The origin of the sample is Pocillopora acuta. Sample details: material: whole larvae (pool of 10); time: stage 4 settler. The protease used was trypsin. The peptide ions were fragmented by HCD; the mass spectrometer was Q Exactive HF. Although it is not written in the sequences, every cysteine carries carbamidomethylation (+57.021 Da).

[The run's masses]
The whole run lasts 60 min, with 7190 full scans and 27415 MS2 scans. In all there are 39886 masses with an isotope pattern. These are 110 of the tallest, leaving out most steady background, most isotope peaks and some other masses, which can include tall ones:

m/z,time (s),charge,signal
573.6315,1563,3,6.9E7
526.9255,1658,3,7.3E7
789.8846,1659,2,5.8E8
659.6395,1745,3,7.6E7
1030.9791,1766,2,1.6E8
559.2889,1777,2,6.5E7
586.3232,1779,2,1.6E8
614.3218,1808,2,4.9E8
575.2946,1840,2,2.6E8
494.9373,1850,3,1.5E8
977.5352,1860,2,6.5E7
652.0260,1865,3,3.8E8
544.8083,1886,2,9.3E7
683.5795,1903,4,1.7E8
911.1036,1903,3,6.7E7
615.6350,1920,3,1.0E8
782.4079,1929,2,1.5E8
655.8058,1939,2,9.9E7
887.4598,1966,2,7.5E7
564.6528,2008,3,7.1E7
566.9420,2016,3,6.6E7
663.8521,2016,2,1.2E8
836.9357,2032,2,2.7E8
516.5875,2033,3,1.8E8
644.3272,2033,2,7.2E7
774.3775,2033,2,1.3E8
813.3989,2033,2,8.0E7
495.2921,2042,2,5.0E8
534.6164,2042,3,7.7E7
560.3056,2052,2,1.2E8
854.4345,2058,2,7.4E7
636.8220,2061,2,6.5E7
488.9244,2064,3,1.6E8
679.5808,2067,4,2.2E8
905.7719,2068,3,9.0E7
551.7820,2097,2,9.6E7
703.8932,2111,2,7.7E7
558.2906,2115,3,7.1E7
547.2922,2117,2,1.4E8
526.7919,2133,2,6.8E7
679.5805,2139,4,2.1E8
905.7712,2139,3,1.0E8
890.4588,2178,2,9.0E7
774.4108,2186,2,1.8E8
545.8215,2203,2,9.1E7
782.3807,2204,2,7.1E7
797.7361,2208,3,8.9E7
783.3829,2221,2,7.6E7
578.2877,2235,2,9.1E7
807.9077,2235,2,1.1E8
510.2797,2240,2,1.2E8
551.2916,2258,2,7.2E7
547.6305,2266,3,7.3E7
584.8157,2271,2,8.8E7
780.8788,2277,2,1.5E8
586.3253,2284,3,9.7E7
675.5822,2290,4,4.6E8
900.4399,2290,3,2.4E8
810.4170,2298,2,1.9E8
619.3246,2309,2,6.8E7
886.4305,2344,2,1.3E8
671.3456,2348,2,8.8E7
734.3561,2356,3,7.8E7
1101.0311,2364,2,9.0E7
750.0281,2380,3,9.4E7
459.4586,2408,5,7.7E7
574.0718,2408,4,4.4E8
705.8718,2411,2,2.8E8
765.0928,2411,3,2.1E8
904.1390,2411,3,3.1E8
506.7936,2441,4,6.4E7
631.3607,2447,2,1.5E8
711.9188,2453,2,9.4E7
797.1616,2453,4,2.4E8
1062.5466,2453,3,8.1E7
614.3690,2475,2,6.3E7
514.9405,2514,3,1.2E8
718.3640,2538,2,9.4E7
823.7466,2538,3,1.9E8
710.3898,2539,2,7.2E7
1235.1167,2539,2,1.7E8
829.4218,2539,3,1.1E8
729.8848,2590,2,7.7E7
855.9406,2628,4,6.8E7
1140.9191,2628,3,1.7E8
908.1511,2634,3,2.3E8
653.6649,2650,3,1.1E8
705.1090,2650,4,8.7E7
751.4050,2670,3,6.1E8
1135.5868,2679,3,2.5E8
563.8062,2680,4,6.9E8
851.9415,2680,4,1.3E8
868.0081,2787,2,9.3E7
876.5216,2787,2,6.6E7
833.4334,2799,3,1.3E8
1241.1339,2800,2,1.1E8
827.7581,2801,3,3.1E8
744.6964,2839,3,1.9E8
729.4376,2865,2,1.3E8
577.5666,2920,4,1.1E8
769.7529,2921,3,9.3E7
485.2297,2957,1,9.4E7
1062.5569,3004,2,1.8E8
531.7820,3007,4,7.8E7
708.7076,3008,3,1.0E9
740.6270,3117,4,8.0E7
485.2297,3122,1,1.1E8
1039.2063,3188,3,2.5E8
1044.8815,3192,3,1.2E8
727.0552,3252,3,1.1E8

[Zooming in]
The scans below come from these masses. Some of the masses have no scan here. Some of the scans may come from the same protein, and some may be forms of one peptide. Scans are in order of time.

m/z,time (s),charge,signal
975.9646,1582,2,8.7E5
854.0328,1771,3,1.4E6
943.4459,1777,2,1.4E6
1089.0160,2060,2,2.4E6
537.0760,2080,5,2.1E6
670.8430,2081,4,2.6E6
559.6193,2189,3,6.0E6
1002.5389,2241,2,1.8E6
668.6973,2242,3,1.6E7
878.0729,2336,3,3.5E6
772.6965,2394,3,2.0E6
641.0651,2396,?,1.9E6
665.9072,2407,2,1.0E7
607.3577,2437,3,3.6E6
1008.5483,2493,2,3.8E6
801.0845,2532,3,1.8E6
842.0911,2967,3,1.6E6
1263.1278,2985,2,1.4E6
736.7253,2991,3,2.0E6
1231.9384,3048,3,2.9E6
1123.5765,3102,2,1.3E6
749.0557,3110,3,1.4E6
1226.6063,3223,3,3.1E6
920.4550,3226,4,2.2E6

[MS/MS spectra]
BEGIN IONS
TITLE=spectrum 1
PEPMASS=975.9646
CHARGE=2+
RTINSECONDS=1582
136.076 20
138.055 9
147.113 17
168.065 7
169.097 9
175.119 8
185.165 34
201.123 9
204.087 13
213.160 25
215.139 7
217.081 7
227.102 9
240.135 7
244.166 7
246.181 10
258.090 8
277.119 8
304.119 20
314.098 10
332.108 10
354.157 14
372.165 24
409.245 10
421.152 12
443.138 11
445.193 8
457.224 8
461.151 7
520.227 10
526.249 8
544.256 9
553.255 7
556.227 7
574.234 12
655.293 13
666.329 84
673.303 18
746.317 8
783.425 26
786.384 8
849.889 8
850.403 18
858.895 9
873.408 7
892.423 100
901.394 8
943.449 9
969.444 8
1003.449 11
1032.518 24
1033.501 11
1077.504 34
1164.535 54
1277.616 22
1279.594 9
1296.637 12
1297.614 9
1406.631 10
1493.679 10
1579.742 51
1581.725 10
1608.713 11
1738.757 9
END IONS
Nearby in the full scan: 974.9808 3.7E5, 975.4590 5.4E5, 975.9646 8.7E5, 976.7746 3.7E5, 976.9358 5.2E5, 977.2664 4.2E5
ID: VIEDSELSGQPEPCYVK isolated at M+1
Assignment confidence: high, 99%
Identified fragments:
  892.42 y7
  666.33 y5
  1164.54 y10
  1077.50 y9
  185.17 a2
  213.16 b2
  1277.62 y11
  136.08 Y immonium
  673.30 b6
  147.11 y1
  655.29 b6-H2O
  421.15 PCY internal
  1608.71 y14
  1003.45 y8-NH3
  409.25 y3
  314.10 EDS-H2O internal
  332.11 EDS internal
  1493.68 y13
  246.18 y2
  201.12 LS internal
  544.26 b5
  227.10 PE internal
  526.25 b5-H2O
  258.09 PC internal
  457.22 b4
  786.38 b7
  746.32 PEPCYV internal
  445.19 IEDS internal
  461.15 EDSE internal
  217.08 SE internal
  873.41 b8

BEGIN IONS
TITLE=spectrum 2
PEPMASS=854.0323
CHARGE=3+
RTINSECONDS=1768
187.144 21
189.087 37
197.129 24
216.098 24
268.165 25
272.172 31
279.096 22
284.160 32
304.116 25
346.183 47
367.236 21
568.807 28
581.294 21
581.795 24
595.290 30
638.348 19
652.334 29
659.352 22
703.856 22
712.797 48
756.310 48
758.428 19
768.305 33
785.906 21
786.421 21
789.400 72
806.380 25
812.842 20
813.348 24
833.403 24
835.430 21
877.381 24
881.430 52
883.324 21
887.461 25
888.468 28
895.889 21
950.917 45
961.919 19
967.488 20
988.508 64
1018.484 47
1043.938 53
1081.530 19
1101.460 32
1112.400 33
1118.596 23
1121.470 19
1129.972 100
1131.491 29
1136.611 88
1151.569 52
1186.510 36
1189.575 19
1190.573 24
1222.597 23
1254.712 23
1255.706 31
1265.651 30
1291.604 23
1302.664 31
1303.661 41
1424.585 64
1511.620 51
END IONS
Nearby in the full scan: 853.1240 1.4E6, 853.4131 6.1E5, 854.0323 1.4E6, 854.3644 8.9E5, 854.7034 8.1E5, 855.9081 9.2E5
ID: none found

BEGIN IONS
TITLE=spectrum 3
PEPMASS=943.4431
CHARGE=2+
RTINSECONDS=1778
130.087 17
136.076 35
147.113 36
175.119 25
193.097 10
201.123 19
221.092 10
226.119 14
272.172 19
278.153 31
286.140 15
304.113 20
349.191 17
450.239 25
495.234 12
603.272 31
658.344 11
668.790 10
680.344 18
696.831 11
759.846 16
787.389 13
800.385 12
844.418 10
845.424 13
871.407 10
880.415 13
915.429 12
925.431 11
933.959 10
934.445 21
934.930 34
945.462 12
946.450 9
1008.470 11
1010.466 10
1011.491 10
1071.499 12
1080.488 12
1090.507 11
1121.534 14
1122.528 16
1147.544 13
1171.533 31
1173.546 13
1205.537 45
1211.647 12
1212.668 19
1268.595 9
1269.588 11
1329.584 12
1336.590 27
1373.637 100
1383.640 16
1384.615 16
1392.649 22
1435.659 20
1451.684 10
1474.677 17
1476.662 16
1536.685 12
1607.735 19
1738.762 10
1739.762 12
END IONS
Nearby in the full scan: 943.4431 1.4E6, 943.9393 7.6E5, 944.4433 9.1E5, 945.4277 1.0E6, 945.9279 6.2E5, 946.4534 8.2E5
ID: AGPWTPECTVESPEAVR
Assignment confidence: fairly high, 90%
Identified fragments:
  1373.64 y12
  934.93 p-NH3^2
  175.12 y1
  934.45 p-H2O^2
  1474.68 y13
  226.12 b3
  787.39 y7
  1147.54 y10
  495.23 b5-H2O
  658.34 y6
Probable co-eluting peptide: IAEQAERYEDMVTAMK, 2+, precursor 942.95. Ions: y1 147.11, y2 278.15, y3 349.19, y4 450.24, y6 680.34, b10 1205.54, b11 1336.59, b12 1435.66, b14 1607.74

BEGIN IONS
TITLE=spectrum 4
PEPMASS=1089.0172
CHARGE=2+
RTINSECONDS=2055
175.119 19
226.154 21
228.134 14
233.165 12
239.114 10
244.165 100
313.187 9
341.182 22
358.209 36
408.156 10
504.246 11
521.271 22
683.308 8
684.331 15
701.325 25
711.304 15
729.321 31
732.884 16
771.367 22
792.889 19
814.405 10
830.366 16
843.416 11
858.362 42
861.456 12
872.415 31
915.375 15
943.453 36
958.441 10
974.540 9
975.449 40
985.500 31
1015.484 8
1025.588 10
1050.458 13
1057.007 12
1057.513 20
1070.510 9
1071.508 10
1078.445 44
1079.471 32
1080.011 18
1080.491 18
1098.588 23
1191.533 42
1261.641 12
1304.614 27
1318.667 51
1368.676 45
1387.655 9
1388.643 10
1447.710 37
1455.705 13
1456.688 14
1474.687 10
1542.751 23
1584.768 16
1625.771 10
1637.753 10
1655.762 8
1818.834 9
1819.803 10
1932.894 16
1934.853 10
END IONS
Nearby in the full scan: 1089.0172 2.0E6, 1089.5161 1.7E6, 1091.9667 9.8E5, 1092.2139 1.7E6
ID: FLDDTHEGYIITSYYNPK isolated at M+1
Assignment confidence: fairly high, 90%
Identified fragments:
  244.17 y2
  1318.67 y11
  1078.45 b9
  858.36 b7
  1191.53 b10
  1447.71 y12
  358.21 y3
  872.42 y7
  985.50 y8
  729.32 b6
  1304.61 b11
  701.33 a6
  1098.59 y9
  521.27 y4
  341.18 y3-NH3
  771.37 y6
  226.15 y2-H2O
  792.89 y13^2
  1080.01 p-NH3^2
  1584.77 y13
  830.37 a7
  711.30 b6-H2O
  684.33 y5
  1050.46 a9
  1261.64 y10
  233.17 a2
  843.42 y14^2
  504.25 y4-NH3
  1637.75 b14-H2O
  958.44 y16^2
  239.11 TH internal
  1474.69 b13-H2O
  1818.83 b15
  1387.66 b12-H2O
  1655.76 b14

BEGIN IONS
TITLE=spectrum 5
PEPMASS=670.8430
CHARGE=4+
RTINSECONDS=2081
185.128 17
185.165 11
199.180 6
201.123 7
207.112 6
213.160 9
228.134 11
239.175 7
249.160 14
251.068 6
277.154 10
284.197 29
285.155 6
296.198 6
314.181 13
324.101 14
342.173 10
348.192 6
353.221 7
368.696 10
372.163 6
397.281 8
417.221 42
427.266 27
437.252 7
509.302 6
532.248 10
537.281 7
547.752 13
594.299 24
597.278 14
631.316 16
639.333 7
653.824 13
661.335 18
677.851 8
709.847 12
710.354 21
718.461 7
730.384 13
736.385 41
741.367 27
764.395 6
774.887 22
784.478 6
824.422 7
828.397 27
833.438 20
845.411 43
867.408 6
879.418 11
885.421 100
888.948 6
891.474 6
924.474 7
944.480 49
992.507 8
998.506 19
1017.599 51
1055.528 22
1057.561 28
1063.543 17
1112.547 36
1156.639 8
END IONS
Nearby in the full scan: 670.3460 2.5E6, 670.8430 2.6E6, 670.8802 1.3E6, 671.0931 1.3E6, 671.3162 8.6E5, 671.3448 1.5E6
ID: YAHLDEDLHVLIEVEAPPGQAHAR
Assignment confidence: fairly high, 90%
Identified fragments:
  417.22 y8^2
  736.39 y7
  774.89 b13^2
  833.44 y8
  631.32 y12^2
  597.28 b10^2
  653.82 b11^2
  547.75 b9^2
  368.70 y7^2
  639.33 y6
  824.42 b14^2
  888.95 b15^2
  372.16 b3
  207.11 a2

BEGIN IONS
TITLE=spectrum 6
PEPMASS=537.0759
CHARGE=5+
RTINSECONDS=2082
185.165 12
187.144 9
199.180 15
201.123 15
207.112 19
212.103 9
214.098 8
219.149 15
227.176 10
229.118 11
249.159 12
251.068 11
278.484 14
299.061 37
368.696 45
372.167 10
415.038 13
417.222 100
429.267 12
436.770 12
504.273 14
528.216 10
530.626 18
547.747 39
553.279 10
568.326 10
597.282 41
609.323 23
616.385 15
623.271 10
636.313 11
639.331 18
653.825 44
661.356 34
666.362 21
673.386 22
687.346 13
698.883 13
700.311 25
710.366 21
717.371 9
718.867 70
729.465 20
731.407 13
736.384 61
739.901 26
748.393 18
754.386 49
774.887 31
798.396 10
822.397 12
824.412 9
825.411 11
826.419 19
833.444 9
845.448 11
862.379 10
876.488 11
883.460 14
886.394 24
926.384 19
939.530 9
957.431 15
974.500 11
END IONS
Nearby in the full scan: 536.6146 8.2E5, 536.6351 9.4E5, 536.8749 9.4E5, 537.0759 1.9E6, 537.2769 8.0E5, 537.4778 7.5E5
ID: YAHLDEDLHVLIEVEAPPGQAHAR isolated at M+1
Assignment confidence: fairly high, 90%
Identified fragments:
  417.22 y8^2
  736.38 y7
  368.70 y7^2
  653.83 b11^2
  597.28 b10^2
  547.75 b9^2
  774.89 b13^2
  710.37 b12^2
  207.11 a2
  639.33 y6
  957.43 b8
  278.48 y8^3
  372.17 b3
  833.44 y8

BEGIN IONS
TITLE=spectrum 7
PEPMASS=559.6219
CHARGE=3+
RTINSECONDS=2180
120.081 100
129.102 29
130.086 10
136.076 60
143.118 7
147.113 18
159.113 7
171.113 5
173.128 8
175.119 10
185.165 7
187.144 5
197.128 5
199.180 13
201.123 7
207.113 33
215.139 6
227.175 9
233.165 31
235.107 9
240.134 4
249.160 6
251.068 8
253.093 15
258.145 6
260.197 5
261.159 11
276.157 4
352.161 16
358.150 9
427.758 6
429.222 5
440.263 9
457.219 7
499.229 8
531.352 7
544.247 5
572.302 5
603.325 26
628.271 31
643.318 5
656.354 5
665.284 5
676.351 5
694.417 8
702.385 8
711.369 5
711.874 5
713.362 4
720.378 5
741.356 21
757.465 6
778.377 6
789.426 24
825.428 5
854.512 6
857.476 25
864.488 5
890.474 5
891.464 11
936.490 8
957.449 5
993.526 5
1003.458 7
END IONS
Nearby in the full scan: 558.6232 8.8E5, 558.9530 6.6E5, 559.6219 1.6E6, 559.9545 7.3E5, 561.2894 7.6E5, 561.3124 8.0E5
ID: DHVFEIFSVYGHVK
Assignment confidence: fairly high, 90%
Identified fragments:
  120.08 F immonium
  136.08 Y immonium
  207.11 FS-CO internal
  628.27 b5
  233.17 IF-CO internal
  129.10 y1-H2O
  603.33 y5
  789.43 y7
  741.36 b6
  147.11 y1
  352.16 b3
  253.09 b2
  261.16 IF internal
  130.09 y1-NH3
  358.15 YGH internal
  235.11 FS internal
  440.26 y4
  499.23 b4
  936.49 y8
  457.22 VYGH internal
  957.45 b8-H2O
  713.36 a6

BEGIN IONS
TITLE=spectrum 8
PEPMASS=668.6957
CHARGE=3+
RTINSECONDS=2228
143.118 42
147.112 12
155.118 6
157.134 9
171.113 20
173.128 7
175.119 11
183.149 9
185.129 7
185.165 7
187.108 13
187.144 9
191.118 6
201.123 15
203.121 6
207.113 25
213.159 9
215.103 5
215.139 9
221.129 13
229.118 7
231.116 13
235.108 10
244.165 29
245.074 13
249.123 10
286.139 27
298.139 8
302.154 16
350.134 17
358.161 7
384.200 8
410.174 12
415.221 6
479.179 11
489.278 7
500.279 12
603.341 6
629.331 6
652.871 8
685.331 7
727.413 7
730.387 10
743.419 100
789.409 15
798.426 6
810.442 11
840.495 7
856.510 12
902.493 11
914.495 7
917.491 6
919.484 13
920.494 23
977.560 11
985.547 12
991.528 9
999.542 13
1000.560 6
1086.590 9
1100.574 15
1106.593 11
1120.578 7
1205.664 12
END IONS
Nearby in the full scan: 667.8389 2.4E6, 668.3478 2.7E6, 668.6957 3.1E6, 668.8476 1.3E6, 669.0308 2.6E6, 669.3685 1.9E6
ID: GLDVDSLVVEHIQVNAAPK
Assignment confidence: high, 99%
Identified fragments:
  143.12 a2
  244.17 y2
  286.14 b3
  920.49 b18-H2O^2
  171.11 b2
  1205.66 y11
  147.11 y1
  500.28 y5
  810.44 y15^2
  1106.59 y10
  977.56 y9
  652.87 y12^2
  727.41 y7
  489.28 y9^2
  840.50 y8
  415.22 VDSL internal
  917.49 y17^2
  603.34 y11^2

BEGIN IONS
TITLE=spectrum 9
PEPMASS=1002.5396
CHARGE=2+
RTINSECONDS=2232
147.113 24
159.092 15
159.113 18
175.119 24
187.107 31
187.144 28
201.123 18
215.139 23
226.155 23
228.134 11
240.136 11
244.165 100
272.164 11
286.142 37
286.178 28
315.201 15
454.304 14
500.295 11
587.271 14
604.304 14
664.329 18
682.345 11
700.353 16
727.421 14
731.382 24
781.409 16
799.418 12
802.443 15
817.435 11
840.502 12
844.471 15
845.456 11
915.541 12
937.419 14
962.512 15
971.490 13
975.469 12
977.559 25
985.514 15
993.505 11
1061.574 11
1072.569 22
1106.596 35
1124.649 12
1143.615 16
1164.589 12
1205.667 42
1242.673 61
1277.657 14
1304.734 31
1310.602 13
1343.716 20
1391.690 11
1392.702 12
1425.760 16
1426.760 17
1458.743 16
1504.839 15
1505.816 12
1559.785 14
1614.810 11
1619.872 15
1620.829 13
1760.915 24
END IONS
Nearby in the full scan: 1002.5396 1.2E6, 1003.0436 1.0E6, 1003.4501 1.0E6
The same neutral mass as scan 8, in a different charge state and at about the same time. Shared peaks include scan 8's b3, y1, y2, y7, y8, y9, y10 and y11.
ID: GLDVDSLVVEHIQVNAAPK
Assignment confidence: high, 99%
Identified fragments:
  244.17 y2
  1205.67 y11
  286.14 b3
  1106.60 y10
  1304.73 y12
  977.56 y9
  147.11 y1
  1760.92 b17
  226.16 y2-H2O
  201.12 SL internal
  700.35 b7
  781.41 b8-H2O
  1504.84 y14
  315.20 y3
  1619.87 y15
  1277.66 b12
  587.27 b6
  727.42 y7
  840.50 y8
  799.42 b8
  1164.59 b11
  682.35 b7-H2O
  845.46 b16^2
  240.14 AAP internal
  228.13 QV internal

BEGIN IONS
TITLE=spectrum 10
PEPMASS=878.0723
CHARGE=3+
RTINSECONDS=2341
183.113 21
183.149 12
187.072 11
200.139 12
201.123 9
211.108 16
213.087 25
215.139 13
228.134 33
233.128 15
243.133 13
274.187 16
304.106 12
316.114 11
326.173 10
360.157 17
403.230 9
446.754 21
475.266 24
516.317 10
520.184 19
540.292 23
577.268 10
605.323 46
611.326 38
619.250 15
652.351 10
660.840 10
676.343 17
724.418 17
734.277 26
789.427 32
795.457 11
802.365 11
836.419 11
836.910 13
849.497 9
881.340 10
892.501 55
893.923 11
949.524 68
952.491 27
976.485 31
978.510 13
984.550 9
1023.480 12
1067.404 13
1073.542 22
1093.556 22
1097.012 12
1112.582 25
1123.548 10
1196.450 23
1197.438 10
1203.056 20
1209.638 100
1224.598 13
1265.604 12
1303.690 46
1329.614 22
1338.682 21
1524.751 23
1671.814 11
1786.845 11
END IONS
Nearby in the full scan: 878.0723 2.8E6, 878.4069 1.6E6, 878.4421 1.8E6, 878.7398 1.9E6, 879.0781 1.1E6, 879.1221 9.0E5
ID: LNPDFCVDFGEEPYGPALAHEVR
Assignment confidence: high, 99%
Identified fragments:
  1209.64 y11
  949.52 y9
  892.50 y8
  605.32 y11^2
  611.33 y5
  228.13 b2
  734.28 PDFCVD internal
  1112.58 y10
  213.09 PD internal
  475.27 y9^2
  1524.75 y14
  540.29 y4
  1338.68 y12
  446.75 y8^2
  1203.06 y21^2
  520.18 PDFC internal
  360.16 PDF internal
  724.42 y6
  211.11 b2-NH3
  274.19 y2
  1023.48 y18^2
  200.14 a2
  1097.01 y19^2
  802.37 y21^3
  893.92 y16^2
  1671.81 y15
  836.42 y15^2
  316.11 GEE internal
  187.07 GE internal
  1786.85 y16
  795.46 y7
  660.84 y12-H2O^2
  403.23 y3

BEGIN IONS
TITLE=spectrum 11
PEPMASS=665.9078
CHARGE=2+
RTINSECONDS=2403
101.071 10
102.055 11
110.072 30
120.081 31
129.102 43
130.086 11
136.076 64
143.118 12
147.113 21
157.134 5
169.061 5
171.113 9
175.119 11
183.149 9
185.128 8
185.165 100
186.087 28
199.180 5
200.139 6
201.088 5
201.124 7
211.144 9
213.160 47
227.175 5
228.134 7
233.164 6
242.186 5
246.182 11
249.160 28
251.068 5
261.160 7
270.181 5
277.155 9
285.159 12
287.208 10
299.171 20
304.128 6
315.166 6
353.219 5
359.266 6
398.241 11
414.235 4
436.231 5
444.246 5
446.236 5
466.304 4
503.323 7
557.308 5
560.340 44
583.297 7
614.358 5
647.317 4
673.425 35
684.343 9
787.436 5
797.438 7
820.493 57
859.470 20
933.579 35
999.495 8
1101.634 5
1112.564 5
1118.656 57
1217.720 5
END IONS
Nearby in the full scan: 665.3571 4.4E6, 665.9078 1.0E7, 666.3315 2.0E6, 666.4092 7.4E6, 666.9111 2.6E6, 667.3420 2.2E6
ID: LVGQLFIGGSIVK
Assignment confidence: high, 99%
Identified fragments:
  185.17 a2
  820.49 y8
  1118.66 y11
  213.16 b2
  560.34 y6
  129.10 y1-H2O
  673.43 y7
  933.58 y9
  120.08 F immonium
  186.09 GQ internal
  147.11 y1
  299.17 GQL internal
  143.12 IG-CO internal
  130.09 y1-NH3
  246.18 y2
  398.24 b4
  101.07 Q immonium
  171.11 IG internal
  201.12 SI internal
  261.16 LF internal
  228.13 IGG internal
  503.32 y5
  233.16 LF-CO internal
  359.27 y3
  315.17 IGGS internal
  1217.72 y12
  1101.63 y11-NH3
  270.18 b3
  242.19 a3

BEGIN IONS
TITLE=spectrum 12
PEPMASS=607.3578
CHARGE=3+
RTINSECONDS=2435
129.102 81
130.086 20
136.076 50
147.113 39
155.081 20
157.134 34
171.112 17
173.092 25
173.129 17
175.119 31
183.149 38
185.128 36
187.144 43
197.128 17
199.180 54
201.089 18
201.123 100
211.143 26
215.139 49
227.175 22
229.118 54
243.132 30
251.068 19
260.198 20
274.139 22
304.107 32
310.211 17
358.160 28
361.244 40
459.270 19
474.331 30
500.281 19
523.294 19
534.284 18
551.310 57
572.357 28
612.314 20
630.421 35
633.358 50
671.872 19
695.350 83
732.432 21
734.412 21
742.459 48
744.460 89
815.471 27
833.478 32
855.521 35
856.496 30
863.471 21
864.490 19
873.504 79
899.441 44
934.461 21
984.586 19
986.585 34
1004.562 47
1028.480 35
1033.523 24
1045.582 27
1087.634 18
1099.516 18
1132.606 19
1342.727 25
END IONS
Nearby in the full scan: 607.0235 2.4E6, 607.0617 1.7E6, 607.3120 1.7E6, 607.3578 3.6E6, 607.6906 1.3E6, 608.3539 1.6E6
ID: YKELVVTLENGVLTIK isolated at M+1
Assignment confidence: high, 99%
Identified fragments:
  744.46 y7
  129.10 y1-H2O
  873.50 y8
  136.08 Y immonium
  633.36 b5
  361.24 y3
  147.11 y1
  630.42 y6
  986.59 y9
  833.48 b7
  474.33 y4
  815.47 b7-H2O
  732.43 b6
  260.20 y2
  130.09 y1-NH3
  1087.63 y10
  534.28 b4

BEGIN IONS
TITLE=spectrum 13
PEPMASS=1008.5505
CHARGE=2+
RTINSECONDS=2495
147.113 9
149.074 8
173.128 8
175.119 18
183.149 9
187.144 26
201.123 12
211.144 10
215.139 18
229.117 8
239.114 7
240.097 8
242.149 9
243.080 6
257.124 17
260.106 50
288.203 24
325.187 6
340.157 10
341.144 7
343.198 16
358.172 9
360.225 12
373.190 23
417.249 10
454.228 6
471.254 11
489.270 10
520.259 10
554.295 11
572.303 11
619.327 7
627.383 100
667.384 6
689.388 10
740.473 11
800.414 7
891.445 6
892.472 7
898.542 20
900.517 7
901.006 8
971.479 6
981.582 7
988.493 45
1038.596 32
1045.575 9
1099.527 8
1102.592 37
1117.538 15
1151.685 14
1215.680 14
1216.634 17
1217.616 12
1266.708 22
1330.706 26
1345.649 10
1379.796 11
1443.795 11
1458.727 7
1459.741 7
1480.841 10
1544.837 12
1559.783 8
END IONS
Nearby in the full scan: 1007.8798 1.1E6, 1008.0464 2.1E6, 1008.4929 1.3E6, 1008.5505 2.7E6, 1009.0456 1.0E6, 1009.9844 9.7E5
ID: TIQQTIDLGM(ox)GTIPLEIR isolated at M+1
Assignment confidence: high, 99%
Identified fragments:
  627.38 y5
  1102.59 y10
  1038.60 y10-CH4SO
  1330.71 y12
  187.14 a2
  288.20 y2
  1266.71 y12-CH4SO
  898.54 y8
  175.12 y1
  215.14 b2
  257.12 QQ internal
  343.20 b3
  1215.68 y11
  1151.69 y11-CH4SO
  1544.84 y14
  201.12 ID-CO internal
  471.25 b4
  740.47 y6
  1443.80 y13
  1379.80 y13-CH4SO
  554.30 b5-H2O
  572.30 b5
  1480.84 y14-CH4SO
  211.14 IP internal
  417.25 y3
  1045.58 y9
  358.17 QQT internal
  242.15 IQ internal
  183.15 IP-CO internal
  229.12 ID internal
  892.47 y16-NH3^2
  800.41 b7
  325.19 b3-H2O
  667.38 b6-H2O
  454.23 b4-NH3

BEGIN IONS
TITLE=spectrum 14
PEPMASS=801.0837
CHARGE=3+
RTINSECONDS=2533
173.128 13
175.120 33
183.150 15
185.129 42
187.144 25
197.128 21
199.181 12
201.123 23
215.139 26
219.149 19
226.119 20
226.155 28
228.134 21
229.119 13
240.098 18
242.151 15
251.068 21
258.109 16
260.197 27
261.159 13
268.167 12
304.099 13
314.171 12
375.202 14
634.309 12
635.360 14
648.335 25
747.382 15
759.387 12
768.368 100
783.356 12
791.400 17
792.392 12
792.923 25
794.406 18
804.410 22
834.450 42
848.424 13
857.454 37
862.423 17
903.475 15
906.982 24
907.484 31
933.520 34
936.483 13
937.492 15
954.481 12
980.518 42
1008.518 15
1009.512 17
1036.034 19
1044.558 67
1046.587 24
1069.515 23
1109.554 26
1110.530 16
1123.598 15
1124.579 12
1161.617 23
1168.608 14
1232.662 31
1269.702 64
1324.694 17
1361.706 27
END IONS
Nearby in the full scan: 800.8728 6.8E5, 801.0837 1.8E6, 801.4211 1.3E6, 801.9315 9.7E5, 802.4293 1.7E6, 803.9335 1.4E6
ID: ALEQFVDSELPKPSLGDLSDLK
Assignment confidence: fairly high, 90%
Identified fragments:
  1044.56 y10
  1269.70 y12
  980.52 y18^2
  185.13 b2
  857.45 y16^2
  907.48 y17^2+i
  260.20 y2
  906.98 y17^2
  1036.03 y19-NH3^2
  747.38 y7
  635.36 y12^2
  375.20 QFV internal
  314.17 b3

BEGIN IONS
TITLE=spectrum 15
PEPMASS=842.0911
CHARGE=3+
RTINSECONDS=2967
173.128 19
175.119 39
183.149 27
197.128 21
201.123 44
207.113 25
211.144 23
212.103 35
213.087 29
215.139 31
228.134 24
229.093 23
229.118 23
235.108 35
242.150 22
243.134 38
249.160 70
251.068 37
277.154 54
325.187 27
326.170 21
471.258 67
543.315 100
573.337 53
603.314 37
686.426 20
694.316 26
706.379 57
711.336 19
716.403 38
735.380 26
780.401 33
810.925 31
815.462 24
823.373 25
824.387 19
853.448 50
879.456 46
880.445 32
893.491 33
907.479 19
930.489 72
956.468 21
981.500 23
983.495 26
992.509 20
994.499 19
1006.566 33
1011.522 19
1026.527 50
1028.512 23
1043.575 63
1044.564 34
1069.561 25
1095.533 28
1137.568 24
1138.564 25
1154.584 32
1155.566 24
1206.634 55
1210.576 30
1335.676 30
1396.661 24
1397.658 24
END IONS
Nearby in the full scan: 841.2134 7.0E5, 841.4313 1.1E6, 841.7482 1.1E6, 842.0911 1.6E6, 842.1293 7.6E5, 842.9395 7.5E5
ID: LYVTTSLYSVWDNQFYPDLAK isolated at M+1
Assignment confidence: fairly high, 90%
Identified fragments:
  543.32 y5
  249.16 a2
  706.38 y6
  277.15 b2
  853.45 y7
  201.12 y2-NH3
  1210.58 y10
  1095.53 y9
  1397.66 y11+i
  1396.66 y11
  1028.51 b9
  981.50 y8
  326.17 PDL internal

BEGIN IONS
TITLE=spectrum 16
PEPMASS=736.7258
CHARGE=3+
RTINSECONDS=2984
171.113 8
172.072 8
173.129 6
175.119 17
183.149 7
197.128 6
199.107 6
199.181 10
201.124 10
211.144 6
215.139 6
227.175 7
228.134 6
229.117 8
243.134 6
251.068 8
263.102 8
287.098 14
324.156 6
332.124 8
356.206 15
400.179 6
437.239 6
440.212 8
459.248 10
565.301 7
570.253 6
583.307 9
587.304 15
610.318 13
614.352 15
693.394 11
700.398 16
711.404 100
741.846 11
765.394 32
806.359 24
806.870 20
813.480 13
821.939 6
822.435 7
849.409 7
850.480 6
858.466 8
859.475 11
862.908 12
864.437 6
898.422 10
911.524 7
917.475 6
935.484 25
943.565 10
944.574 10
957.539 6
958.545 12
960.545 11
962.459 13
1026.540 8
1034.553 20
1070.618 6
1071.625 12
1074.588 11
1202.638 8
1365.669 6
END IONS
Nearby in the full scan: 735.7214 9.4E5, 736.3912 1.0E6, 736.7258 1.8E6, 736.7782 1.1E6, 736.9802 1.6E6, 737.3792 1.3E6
ID: LGPGGLDPVEVFDSLPPELQK isolated at M+1
Assignment confidence: fairly high, 90%
Identified fragments:
  711.40 y6
  935.48 b10
  1034.55 b11
  614.35 y5
  356.21 y6^2
  610.32 b7
  693.39 y6-H2O
  171.11 b2
  440.21 PGGLD internal
  1026.54 y9
  911.52 y8
  565.30 PPELQ internal
  1365.67 b14-H2O
  228.13 GGL internal
  437.24 LPPE internal
  324.16 PPE internal
  917.48 b10-H2O

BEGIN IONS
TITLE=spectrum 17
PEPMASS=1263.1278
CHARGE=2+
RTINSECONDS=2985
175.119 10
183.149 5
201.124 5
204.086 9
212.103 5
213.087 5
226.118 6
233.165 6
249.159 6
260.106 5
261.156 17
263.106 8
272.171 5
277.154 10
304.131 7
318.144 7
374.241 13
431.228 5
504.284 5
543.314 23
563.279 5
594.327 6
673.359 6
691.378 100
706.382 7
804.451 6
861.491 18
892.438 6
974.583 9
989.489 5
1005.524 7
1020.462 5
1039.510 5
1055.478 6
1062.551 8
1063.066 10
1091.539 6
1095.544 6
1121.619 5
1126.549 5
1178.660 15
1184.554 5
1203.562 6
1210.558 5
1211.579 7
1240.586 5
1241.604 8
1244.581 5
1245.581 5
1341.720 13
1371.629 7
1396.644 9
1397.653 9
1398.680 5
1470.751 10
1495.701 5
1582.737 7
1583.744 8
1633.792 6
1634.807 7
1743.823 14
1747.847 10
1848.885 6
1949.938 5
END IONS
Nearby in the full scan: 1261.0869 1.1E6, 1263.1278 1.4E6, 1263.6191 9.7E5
ID: LYVTTSLYSVWDNQFYPDLAK isolated at M+2
Assignment confidence: fairly high, 90%
Identified fragments:
  543.31 y5
  277.15 b2
  1397.65 y11+i
  1396.64 y11
  1583.74 y13+i
  706.38 y6
  1582.74 y13
  249.16 a2
  1095.54 y9
  1210.56 y10
  201.12 y2-NH3
  1495.70 y12

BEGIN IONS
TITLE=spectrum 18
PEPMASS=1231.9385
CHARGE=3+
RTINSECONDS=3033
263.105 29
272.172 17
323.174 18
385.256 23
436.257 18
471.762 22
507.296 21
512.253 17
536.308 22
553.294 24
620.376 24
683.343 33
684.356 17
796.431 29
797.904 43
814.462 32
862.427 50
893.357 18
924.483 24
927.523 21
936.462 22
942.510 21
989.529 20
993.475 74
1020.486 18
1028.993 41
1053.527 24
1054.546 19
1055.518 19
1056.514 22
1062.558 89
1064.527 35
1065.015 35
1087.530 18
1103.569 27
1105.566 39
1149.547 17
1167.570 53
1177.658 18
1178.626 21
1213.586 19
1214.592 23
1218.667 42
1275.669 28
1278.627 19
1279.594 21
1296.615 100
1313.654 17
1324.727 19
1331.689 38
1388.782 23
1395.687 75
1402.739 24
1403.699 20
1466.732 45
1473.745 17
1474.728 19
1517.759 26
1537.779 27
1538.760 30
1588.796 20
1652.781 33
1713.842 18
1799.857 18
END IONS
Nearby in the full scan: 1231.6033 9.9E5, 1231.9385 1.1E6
ID: GVPPQLAKGHQYLGGFDEFDAAVENEQLM(ox)EFLK
Assignment confidence: fairly high, 90%
Identified fragments:
  1296.62 y10
  1395.69 y11
  1167.57 y9
  1466.73 y12
  1331.69 y11-CH4SO
  1652.78 y14
  683.34 y5
  796.43 y6
  1103.57 y9-CH4SO
  1537.78 y13
  1053.53 y8
  924.48 y7
  536.31 y4
  1279.59 y10-NH3
  507.30 PPQLA internal
  989.53 y8-CH4SO
  1588.80 y14-CH4SO
  436.26 PPQL internal
  1799.86 y15
  323.17 PPQ internal
  1149.55 y9-H2O

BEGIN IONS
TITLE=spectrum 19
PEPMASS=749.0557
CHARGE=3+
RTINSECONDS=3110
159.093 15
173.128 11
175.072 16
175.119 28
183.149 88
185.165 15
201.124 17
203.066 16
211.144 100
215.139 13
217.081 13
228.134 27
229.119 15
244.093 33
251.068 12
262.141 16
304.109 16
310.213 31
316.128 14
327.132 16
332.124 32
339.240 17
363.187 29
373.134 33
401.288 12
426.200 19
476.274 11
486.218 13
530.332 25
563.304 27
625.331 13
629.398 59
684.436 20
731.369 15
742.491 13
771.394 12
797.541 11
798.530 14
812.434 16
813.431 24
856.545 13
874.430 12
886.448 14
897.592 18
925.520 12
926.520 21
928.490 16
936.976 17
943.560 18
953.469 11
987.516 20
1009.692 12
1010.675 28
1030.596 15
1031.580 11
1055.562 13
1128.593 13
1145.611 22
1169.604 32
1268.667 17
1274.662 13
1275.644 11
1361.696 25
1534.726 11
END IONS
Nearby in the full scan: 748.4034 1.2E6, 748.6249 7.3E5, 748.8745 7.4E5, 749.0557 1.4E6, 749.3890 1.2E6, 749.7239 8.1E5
ID: ESGAVVDLLSEDSSNIVELIR
Assignment confidence: high, 99%
Identified fragments:
  629.40 y5
  175.12 y1
  228.13 GAV internal
  1361.70 y12
  530.33 y4
  1145.61 y10
  926.52 y8-NH3
  426.20 b5-H2O
  943.56 y8
  327.13 b4-H2O
  1030.60 y9
  1274.66 y11
  1128.59 y10-NH3
  217.08 b2
  742.49 y6
  771.39 b8
  401.29 y3

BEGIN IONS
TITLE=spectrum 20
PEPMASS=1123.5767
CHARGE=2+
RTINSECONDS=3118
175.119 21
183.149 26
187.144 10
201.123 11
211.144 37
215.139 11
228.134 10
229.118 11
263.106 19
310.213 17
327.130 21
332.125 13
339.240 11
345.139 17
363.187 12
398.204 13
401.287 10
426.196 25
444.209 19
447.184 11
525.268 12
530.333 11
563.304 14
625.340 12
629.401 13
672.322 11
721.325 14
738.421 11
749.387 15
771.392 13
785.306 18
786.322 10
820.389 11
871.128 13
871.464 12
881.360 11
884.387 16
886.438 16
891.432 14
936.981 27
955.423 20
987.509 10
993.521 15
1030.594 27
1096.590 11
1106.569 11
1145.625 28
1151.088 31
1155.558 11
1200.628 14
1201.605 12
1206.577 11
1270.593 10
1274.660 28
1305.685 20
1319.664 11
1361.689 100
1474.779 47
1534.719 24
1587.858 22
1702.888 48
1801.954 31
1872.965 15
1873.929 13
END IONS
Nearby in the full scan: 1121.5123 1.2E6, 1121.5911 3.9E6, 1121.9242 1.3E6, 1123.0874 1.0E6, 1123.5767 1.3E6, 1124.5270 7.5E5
ID: ESGAVVDLLSEDSSNIVELIR isolated at M+1
Assignment confidence: high, 99%
Identified fragments:
  1361.69 y12
  1702.89 y15
  1474.78 y13
  1801.95 y16
  1274.66 y11
  1145.63 y10
  1030.59 y9
  426.20 b5-H2O
  1587.86 y14
  175.12 y1
  327.13 b4-H2O
  444.21 b5
  345.14 b4
  771.39 b8
  629.40 y5
  525.27 b6-H2O
  229.12 DL internal
  201.12 LS internal
  530.33 y4
  401.29 y3
  228.13 NI internal

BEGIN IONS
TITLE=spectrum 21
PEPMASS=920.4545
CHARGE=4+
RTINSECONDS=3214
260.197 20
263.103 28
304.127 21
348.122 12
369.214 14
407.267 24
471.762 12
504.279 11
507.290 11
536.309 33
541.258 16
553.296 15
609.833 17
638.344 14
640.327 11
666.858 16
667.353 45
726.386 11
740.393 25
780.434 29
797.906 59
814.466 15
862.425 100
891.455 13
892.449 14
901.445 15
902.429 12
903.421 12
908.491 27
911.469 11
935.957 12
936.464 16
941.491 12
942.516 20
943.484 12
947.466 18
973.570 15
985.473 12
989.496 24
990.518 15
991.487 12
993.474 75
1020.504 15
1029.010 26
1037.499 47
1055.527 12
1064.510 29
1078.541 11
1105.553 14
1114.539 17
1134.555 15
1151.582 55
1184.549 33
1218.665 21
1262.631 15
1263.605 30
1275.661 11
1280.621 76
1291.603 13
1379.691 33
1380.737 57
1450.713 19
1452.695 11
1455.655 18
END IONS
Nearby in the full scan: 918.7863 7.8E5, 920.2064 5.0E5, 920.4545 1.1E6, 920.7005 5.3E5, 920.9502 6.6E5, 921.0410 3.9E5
ID: GVPPQLAKGHQYLGGFDEFDAAVENEQLMEFLK isolated at M+1
Assignment confidence: fairly high, 90%
Identified fragments:
  1280.62 y10
  1151.58 y9
  667.35 y5
  1379.69 y11
  536.31 y4
  1263.61 y10-NH3
  780.43 y6
  908.49 y7
  407.27 y3
  260.20 y2
  1450.71 y12
  1114.54 b21^2
  1020.50 y8-NH3
  1134.56 y9-NH3
  1105.55 b21-H2O^2
  891.46 y7-NH3
  507.29 PPQLA internal

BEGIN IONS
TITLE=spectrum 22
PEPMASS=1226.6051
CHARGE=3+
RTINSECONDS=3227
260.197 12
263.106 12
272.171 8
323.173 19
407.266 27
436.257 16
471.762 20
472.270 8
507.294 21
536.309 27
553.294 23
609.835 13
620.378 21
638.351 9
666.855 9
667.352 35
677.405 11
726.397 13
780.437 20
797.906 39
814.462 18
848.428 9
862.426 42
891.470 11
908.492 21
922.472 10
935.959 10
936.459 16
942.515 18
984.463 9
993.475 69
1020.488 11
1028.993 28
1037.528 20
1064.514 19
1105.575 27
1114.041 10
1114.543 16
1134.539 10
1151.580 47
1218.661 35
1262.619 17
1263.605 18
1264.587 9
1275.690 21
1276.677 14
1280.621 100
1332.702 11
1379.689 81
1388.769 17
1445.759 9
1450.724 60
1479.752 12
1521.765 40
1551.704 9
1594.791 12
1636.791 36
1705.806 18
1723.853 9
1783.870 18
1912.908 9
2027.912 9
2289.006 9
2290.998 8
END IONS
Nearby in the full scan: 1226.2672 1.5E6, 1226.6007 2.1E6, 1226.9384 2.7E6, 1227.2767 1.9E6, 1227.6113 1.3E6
Against scan 18, the neutral mass is about 16.00 Da lighter. The peaks in common include scan 18's y4. Shifted by that mass: that scan's y5 to 667.35, y6 to 780.44, y7 to 908.49, y8 to 1037.53, y9 to 1151.58.
ID: GVPPQLAKGHQYLGGFDEFDAAVENEQLMEFLK
Assignment confidence: high, 99%
Identified fragments:
  1280.62 y10
  1379.69 y11
  1450.72 y12
  1151.58 y9
  1521.77 y13
  1636.79 y14
  667.35 y5
  407.27 y3
  536.31 y4
  507.29 PPQLA internal
  908.49 y7
  780.44 y6
  1037.53 y8
  323.17 PPQ internal
  1263.61 y10-NH3
  1783.87 y15
  1262.62 y10-H2O
  1114.54 b21^2
  436.26 PPQL internal
  1276.68 b12
  260.20 y2
  891.47 y7-NH3
  2027.91 y17
  1912.91 y16

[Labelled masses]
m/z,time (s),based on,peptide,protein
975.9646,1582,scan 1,VIEDSELSGQPEPCYVK isolated at M+1,Methanethiol oxidase (A0A3M6TQP8)
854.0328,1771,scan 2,unknown,-
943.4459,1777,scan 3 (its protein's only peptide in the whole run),AGPWTPECTVESPEAVR,Hcy-binding domain-containing protein (A0AAU9X2K1) (rests on one peptide)
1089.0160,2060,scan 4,FLDDTHEGYIITSYYNPK isolated at M+1,Alanine--glyoxylate aminotransferase (A0A3M6T7K1)
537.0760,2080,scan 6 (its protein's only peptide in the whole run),YAHLDEDLHVLIEVEAPPGQAHAR isolated at M+1,K Homology domain-containing protein (A0A3M6U2R4) (rests on one peptide)
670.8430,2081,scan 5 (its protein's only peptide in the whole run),YAHLDEDLHVLIEVEAPPGQAHAR,K Homology domain-containing protein (A0A3M6U2R4) (rests on one peptide)
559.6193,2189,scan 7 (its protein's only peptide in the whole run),DHVFEIFSVYGHVK,RRM domain-containing protein (A0A3M6TXZ5) (rests on one peptide)
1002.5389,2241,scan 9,GLDVDSLVVEHIQVNAAPK,Large ribosomal subunit protein uL22 (A0A3M6TVF2)
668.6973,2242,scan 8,GLDVDSLVVEHIQVNAAPK,Large ribosomal subunit protein uL22 (A0A3M6TVF2)
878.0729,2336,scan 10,LNPDFCVDFGEEPYGPALAHEVR,Methanethiol oxidase (A0A3M6TQP8)
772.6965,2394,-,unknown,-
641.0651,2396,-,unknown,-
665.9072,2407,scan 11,LVGQLFIGGSIVK,Methanethiol oxidase (A0A3M6TQP8)
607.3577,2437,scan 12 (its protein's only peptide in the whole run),YKELVVTLENGVLTIK isolated at M+1,"Delta(3),Delta(2)-enoyl-CoA isomerase (A0AAU9VYD0) (rests on one peptide)"
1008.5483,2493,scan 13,TIQQTIDLGM(ox)GTIPLEIR isolated at M+1,Methanethiol oxidase (A0A3M6TQP8)
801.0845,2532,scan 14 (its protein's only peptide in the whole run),ALEQFVDSELPKPSLGDLSDLK,PX domain-containing protein (A0A3M6TT45) (rests on one peptide)
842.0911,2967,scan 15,LYVTTSLYSVWDNQFYPDLAK isolated at M+1,Methanethiol oxidase (A0A3M6TQP8)
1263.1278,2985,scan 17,LYVTTSLYSVWDNQFYPDLAK isolated at M+2,Methanethiol oxidase (A0A3M6TQP8)
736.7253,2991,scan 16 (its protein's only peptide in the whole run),LGPGGLDPVEVFDSLPPELQK isolated at M+1,Hsp90 chaperone protein kinase-targeting subunit (A0A3M6U4N4) (rests on one peptide)
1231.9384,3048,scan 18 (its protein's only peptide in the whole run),GVPPQLAKGHQYLGGFDEFDAAVENEQLM(ox)EFLK,SH3 domain-binding glutamic acid-rich-like protein (A0AAU9VNB9) (rests on one peptide)
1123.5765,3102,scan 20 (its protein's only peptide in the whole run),ESGAVVDLLSEDSSNIVELIR isolated at M+1,Integrin beta (A0A3M6U610) (rests on one peptide)
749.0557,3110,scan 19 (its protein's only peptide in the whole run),ESGAVVDLLSEDSSNIVELIR,Integrin beta (A0A3M6U610) (rests on one peptide)
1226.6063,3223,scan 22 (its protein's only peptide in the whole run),GVPPQLAKGHQYLGGFDEFDAAVENEQLMEFLK,SH3 domain-binding glutamic acid-rich-like protein (A0AAU9VNB9) (rests on one peptide)
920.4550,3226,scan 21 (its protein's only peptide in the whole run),GVPPQLAKGHQYLGGFDEFDAAVENEQLMEFLK isolated at M+1,SH3 domain-binding glutamic acid-rich-like protein (A0AAU9VNB9) (rests on one peptide)

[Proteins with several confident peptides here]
- Scans 1, 10, 11, 13, 15 and 17: 5 peptides of Methanethiol oxidase (pdam_00016939, A0A3M6TQP8, Pocillopora damicornis). These scans cover residues 244-261, 352-364, 370-386, 406-426 and 445-467 of its 487 residues.